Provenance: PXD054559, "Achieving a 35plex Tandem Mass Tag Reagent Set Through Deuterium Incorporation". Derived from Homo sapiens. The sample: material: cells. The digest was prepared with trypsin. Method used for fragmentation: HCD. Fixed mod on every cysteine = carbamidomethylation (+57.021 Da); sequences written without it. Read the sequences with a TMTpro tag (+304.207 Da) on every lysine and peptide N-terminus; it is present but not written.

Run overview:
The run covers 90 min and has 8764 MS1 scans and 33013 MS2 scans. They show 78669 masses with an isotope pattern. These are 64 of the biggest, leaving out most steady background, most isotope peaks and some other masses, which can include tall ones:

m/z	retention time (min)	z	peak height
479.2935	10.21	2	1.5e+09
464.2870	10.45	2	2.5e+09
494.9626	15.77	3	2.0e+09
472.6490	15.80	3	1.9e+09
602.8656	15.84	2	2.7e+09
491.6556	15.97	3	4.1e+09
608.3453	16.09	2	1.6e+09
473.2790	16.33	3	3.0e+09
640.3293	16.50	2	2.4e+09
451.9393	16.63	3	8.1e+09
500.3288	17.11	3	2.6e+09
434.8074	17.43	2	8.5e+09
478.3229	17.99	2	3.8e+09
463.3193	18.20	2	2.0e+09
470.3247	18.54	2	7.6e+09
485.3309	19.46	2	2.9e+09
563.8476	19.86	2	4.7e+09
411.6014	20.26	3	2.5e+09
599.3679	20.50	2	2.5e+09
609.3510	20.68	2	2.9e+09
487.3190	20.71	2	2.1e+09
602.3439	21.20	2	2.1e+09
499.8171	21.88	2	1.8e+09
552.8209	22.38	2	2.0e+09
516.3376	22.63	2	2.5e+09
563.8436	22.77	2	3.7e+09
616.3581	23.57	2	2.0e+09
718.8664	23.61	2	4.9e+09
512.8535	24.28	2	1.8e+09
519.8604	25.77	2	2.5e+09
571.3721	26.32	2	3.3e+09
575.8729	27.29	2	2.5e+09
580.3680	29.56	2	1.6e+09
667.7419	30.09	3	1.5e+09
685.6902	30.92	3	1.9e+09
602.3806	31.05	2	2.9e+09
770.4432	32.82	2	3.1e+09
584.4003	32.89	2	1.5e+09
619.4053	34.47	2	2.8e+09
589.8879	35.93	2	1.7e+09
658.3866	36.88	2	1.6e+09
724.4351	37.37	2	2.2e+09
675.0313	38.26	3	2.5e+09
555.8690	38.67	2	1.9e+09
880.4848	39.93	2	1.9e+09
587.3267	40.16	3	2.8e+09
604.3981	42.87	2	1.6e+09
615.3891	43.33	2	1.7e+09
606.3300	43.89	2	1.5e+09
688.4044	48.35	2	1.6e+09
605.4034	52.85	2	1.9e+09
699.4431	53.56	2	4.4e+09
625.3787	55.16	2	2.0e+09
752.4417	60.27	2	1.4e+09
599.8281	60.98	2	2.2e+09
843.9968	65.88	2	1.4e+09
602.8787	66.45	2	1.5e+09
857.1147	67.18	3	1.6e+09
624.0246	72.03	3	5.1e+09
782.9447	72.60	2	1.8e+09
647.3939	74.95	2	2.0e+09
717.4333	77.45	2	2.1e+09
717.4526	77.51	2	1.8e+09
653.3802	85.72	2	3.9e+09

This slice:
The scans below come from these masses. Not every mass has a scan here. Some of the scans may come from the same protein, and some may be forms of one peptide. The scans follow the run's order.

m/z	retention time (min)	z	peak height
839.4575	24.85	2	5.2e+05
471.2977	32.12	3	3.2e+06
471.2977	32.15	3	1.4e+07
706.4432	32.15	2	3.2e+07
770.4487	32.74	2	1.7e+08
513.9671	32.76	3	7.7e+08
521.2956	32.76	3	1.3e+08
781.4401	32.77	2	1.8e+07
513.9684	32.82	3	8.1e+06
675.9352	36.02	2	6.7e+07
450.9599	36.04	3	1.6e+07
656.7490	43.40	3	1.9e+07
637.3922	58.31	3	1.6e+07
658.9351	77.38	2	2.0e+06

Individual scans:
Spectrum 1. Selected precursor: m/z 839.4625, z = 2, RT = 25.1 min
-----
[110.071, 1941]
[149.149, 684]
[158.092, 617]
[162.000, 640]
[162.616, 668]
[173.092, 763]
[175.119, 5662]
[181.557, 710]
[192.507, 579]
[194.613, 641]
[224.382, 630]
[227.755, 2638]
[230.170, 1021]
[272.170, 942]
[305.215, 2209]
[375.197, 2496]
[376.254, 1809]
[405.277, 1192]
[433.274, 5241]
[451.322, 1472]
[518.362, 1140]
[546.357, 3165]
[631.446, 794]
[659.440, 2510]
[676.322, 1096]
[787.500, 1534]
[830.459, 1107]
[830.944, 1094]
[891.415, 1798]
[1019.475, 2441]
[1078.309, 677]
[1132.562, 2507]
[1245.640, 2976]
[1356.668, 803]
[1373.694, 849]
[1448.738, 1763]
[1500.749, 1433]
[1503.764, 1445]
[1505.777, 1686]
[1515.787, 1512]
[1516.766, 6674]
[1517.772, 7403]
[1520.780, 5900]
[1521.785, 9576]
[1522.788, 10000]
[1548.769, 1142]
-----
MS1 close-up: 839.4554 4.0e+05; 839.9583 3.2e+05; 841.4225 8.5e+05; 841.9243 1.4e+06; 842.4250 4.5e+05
Best match: QLLQSQATEAER, probability 0.99
Protein: Adenomatous polyposis coli protein (APC, P25054)
Peak assignments: y1 (175.119) | b1 (433.274) | b2 (546.357) | y11 (1245.640) | b3 (659.440) | y10 (1132.562) | y3 (375.197) | y9 (1019.475) | intact tag (305.215) | y8 (891.415) | b4 (787.500) | a1 (405.277) | a2 (518.362) | precursor-H2O^2 (830.459) | y6 (676.322) | precursor-NH3^2 (830.944) | a3 (631.446) | y1-NH3 (158.092)

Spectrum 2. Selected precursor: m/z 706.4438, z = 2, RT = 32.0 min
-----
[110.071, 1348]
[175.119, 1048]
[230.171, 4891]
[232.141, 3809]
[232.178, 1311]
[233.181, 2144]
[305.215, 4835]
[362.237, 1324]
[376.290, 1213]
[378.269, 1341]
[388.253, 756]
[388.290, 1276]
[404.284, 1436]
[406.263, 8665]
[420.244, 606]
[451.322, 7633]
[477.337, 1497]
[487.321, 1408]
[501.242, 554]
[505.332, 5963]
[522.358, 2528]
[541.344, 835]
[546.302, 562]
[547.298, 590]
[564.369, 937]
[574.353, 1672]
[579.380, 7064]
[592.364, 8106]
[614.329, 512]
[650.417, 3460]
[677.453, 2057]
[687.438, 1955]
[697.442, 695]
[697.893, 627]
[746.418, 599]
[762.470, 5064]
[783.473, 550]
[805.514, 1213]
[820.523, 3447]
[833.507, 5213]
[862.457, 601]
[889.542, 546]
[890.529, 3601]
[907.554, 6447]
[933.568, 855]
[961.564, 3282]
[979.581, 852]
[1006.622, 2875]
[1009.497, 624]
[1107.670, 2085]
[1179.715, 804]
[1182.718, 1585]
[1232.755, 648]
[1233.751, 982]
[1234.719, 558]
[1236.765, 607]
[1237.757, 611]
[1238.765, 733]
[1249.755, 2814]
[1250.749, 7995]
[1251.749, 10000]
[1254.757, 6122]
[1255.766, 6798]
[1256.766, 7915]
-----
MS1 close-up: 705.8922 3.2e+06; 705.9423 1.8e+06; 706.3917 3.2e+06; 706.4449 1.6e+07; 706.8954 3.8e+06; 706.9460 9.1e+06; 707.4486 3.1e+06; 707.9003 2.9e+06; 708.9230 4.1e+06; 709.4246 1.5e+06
Best match: TVSLGAGAK, probability 0.99
Protein: Nucleophosmin (NPM1, P06748)
Peak assignments: b1 (406.263) | b3 (592.364) | y1 (451.322) | y3 (579.380) | y7 (907.554) | b2 (505.332) | b6 (833.507) | b5 (762.470) | intact tag (305.215) | b7 (890.529) | y4 (650.417) | y6 (820.523) | b8 (961.564) | y8 (1006.622) | y2 (522.358) | b4-H2O (687.438) | b3-H2O (574.353) | a2 (477.337) | b2-H2O (487.321) | a1 (378.269) | a6 (805.514) | a3 (564.369) | a8 (933.568) | precursor-H2O^2 (697.442) | y7-H2O (889.542)

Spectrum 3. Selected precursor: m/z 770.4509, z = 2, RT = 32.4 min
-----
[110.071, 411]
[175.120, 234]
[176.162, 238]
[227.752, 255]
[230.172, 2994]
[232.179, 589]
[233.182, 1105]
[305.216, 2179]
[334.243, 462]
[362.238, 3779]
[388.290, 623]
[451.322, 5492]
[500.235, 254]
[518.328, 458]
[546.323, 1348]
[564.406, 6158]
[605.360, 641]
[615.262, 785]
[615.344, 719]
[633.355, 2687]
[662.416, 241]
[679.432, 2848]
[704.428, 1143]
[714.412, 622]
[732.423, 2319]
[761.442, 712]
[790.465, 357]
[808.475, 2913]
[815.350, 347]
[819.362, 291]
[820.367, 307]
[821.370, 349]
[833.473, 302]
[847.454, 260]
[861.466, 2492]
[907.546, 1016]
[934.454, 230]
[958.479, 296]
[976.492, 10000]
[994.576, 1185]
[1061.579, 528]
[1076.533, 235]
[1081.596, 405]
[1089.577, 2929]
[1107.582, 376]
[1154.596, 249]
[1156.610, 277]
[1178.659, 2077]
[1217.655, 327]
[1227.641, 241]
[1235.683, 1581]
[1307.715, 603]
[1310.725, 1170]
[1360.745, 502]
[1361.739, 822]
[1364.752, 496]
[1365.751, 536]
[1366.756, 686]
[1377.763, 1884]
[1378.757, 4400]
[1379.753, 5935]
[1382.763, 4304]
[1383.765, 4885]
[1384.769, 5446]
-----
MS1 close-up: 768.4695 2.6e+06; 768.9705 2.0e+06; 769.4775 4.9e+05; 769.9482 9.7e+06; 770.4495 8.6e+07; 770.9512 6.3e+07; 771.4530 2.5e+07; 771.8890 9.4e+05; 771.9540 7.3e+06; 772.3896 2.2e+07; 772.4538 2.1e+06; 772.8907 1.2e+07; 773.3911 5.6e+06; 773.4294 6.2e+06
Best match: GPSSVEDIK, probability 0.99
Protein: Nucleophosmin (NPM1, P06748)
Peak assignments: b7 (976.492) | y2 (564.406) | y1 (451.322) | b1 (362.238) | b8 (1089.577) | y4 (808.475) | y3 (679.432) | b4 (633.355) | b6 (861.466) | b5 (732.423) | intact tag (305.216) | y8 (1178.659) | b3 (546.323) | y6 (994.576) | a5 (704.428) | y5 (907.546) | int PSSVED (615.262) | b4-H2O (615.344) | precursor-H2O^2 (761.442) | a4 (605.360) | b5-H2O (714.412) | a8 (1061.579) | a1 (334.243) | a3 (518.328) | y4-H2O (790.465) | a6 (833.473) | b7-H2O (958.479) | int PSSVE (500.235)

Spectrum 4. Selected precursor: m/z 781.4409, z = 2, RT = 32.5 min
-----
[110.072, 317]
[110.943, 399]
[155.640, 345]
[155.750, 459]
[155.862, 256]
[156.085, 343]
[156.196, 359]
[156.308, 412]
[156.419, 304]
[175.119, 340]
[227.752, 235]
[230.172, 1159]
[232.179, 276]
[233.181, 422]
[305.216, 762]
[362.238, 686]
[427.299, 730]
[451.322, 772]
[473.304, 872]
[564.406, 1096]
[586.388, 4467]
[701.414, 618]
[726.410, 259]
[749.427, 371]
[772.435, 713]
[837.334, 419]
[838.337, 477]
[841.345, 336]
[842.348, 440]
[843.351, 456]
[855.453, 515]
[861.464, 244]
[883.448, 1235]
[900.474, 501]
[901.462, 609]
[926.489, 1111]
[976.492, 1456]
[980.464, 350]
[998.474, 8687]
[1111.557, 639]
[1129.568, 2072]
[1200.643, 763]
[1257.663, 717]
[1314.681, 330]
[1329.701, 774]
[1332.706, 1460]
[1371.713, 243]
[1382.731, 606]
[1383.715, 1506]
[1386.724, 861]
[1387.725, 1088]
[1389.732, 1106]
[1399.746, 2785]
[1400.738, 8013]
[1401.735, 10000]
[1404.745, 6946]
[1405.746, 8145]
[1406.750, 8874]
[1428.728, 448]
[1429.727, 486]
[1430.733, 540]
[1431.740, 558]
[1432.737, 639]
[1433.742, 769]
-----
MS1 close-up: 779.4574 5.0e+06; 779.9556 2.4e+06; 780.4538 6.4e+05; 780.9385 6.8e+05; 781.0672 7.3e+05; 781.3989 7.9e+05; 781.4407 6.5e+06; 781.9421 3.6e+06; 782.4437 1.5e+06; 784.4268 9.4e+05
Against scan 3, this peptide measures about 21.98 Da heavier. Recurring here: that scan's b1, b6, y1 and y2. Moved by the same mass: that scan's b7 to 998.474, b8 to 1111.557, y3 to 701.414, y8 to 1200.643.
Best match: GPSSVEDIK plus a sodium ion in place of a proton (+21.982 Da), site not determined, probability 0.90
Protein: Nucleophosmin (NPM1, P06748)
Peak assignments: b7 (998.474) | y2 (564.406) | y1 (451.322) | y8 (1200.643) | intact tag (305.216) | precursor-H2O^2 (772.435) | b1 (362.238) | b8 (1111.557) | y3 (701.414) | b7-H2O (980.464) | b6 (861.464)

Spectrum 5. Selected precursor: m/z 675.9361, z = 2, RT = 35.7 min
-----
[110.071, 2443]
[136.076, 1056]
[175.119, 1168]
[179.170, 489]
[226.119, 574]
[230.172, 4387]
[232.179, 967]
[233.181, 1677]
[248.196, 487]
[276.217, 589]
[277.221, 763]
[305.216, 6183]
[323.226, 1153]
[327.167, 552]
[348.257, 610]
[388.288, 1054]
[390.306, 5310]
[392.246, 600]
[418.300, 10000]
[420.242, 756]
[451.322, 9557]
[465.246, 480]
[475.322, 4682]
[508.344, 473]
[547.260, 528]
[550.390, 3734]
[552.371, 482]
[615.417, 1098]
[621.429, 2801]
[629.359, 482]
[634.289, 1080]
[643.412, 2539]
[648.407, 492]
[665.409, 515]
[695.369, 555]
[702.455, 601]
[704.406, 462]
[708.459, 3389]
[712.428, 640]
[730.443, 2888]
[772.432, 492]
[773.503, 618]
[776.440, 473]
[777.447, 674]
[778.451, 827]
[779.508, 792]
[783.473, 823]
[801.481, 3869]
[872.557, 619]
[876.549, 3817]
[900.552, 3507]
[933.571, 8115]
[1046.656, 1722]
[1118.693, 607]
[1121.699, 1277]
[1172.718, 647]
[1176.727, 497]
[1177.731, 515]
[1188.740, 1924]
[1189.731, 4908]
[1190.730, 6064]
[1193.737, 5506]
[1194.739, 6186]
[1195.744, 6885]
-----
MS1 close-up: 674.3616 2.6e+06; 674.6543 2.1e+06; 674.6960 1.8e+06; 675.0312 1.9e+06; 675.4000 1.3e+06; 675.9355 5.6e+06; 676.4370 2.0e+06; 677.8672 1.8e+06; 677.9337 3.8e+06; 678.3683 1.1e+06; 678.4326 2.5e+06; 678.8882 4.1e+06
Best match: LGPASAVK, probability 0.99
Protein: Lysine-specific demethylase 2B (KDM2B, Q8NHM5)
Peak assignments: b1 (418.300) | y1 (451.322) | y7 (933.571) | intact tag (305.216) | a1 (390.306) | b2 (475.322) | b6 (801.481) | y6 (876.549) | y2 (550.390) | b7 (900.552) | y4 (708.459) | b5 (730.443) | y3 (621.429) | b4 (643.412) | a4 (615.417) | b6-H2O (783.473) | b5-H2O (712.428) | a7 (872.557) | int GPA (226.119) | int PASA (327.167)

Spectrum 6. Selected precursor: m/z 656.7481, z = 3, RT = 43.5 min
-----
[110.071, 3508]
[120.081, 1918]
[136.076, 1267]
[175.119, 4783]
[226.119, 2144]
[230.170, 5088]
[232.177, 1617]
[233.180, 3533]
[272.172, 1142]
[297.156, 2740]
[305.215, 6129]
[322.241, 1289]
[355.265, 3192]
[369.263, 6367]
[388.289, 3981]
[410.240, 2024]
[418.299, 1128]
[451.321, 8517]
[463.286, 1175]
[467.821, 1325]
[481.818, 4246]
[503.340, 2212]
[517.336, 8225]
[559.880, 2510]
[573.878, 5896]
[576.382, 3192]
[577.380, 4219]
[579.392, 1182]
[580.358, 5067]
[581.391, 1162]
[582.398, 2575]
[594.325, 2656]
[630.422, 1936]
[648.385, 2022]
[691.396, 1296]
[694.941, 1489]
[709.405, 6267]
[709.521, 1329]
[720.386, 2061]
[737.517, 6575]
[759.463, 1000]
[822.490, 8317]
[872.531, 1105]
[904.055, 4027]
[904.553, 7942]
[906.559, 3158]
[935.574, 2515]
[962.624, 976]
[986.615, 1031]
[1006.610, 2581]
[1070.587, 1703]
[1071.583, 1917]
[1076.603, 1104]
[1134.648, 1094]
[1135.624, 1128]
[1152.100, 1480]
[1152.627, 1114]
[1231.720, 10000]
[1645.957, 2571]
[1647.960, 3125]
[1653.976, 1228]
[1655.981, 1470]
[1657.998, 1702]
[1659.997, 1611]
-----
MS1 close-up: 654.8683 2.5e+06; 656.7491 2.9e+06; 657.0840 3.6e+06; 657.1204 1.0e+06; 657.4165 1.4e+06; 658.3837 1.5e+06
Best match: KPQAILEEK, probability 0.99
Protein: Actin filament-associated protein 1 (AFAP1, Q8N556)
Peak assignments: y8 (1231.720) | y1 (451.321) | y4 (822.490) | b4^2 (517.336) | b1 (737.517) | b1^2 (369.263) | y3 (709.405) | intact tag (305.215) | b5^2 (573.878) | y2 (580.358) | b3^2 (481.818) | int PQA (297.156) | y6 (1006.610) | y5 (935.574) | int PQ (226.119) | int PQAI (410.240) | b6^2 (630.422) | b7^2 (694.941) | a1 (709.521) | y3-H2O (691.396) | b8^2 (759.463) | b3 (962.624)

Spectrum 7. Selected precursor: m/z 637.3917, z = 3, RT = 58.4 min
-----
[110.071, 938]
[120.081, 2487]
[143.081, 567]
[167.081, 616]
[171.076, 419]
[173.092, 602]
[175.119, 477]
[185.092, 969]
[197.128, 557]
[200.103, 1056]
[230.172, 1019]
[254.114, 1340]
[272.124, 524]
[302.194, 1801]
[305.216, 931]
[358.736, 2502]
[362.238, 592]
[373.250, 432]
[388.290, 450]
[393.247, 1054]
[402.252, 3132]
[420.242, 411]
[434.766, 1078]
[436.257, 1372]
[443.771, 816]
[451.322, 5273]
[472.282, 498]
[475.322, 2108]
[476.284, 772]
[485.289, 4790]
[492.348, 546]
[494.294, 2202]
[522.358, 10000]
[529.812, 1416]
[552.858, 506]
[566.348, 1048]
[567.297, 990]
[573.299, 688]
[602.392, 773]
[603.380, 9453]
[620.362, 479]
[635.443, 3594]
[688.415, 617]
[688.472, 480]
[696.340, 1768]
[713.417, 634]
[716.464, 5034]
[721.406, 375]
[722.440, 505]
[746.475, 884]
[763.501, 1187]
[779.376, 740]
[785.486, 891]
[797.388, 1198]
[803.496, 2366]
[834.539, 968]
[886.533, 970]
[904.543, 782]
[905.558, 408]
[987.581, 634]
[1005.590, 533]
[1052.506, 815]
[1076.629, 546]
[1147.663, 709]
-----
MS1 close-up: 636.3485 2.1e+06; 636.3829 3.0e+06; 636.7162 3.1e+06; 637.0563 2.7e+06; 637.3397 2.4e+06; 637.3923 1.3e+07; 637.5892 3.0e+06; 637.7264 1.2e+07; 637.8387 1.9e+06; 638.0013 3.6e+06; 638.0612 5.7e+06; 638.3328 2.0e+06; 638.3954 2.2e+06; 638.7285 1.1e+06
Best match: GLQISTTAAQIAK, probability 0.99
Protein: Adenomatous polyposis coli protein (APC, P25054)
Peak assignments: y2 (522.358) | b3 (603.380) | y1 (451.322) | b4 (716.464) | y3 (635.443) | b5 (803.496) | b2 (475.322) | y4 (763.501) | int AQ (200.103) | b6-H2O (886.533) | y5 (834.539) | intact tag (305.216) | b5-H2O (785.486) | y4-NH3 (746.475) | b6 (904.543) | b9 (1147.663) | b7-H2O (987.581) | int TA (173.092) | b1 (362.238) | int AA (143.081) | b8 (1076.629) | b7 (1005.590) | a4 (688.472)

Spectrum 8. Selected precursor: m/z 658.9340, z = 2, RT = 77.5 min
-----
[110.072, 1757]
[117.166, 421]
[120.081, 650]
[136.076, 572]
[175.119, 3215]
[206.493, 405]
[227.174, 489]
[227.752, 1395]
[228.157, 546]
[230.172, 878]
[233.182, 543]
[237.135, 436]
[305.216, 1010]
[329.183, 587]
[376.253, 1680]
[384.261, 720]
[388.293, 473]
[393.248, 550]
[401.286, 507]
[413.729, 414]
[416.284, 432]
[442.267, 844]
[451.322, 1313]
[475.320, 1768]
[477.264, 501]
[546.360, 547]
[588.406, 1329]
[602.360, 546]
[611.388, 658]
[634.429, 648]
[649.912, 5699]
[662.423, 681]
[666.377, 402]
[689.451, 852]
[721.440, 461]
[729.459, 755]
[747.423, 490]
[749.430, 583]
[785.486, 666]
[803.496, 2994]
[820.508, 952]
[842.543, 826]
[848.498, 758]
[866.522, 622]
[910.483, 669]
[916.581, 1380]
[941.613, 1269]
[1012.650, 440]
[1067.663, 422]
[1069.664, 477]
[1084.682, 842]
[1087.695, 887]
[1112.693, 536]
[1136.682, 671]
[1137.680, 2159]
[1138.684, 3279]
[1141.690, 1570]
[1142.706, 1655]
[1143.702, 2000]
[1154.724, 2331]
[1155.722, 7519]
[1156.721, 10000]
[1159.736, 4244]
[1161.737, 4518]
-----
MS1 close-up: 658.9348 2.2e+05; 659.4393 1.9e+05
Best match: AVITNILLR, probability 0.99
Protein: Actin filament-associated protein 1 (AFAP1, Q8N556)
Peak assignments: y1 (175.119) | b5 (803.496) | b2 (475.320) | b1 (376.253) | b6 (916.581) | b3 (588.406) | y8 (941.613) | intact tag (305.216) | b4 (689.451) | int ITNI (442.267) | y7 (842.543) | y6 (729.459) | y3-NH3 (384.261) | b5-H2O (785.486) | y5-NH3 (611.388) | int ITN (329.183) | y3 (401.286)

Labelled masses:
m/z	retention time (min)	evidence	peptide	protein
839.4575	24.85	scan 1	QLLQSQATEAER	APC
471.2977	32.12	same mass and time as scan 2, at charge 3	TVSLGAGAK	NPM1
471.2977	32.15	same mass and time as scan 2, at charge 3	TVSLGAGAK	NPM1
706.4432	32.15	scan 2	TVSLGAGAK	NPM1
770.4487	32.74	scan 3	GPSSVEDIK	NPM1
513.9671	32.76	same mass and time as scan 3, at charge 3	GPSSVEDIK	NPM1
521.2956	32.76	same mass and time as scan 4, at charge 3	GPSSVEDIK, carrying a sodium ion in place of a proton (+21.982 Da) at an undetermined site	NPM1
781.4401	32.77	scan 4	GPSSVEDIK with a sodium ion in place of a proton (+21.982 Da) (unlocalised)	NPM1
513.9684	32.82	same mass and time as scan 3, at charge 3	GPSSVEDIK	NPM1
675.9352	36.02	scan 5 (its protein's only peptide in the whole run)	LGPASAVK	KDM2B (rests on one peptide)
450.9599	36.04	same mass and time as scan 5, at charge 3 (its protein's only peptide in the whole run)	LGPASAVK	KDM2B (rests on one peptide)
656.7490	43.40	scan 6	KPQAILEEK	AFAP1
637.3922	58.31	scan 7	GLQISTTAAQIAK	APC
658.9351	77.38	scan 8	AVITNILLR	AFAP1

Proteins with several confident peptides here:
- Scans 1 and 7: 2 peptides of Adenomatous polyposis coli protein (APC, P25054). These scans cover residues 233-244 and 877-889 of its 2843 residues.
- Scans 2, 3 and 4: 2 peptides of Nucleophosmin (NPM1, P06748). These scans cover residues 46-54 and 240-248 of its 294 residues.
- Scans 6 and 8: 2 peptides of Actin filament-associated protein 1 (AFAP1, Q8N556). These scans cover residues 29-37 and 606-614 of its 730 residues.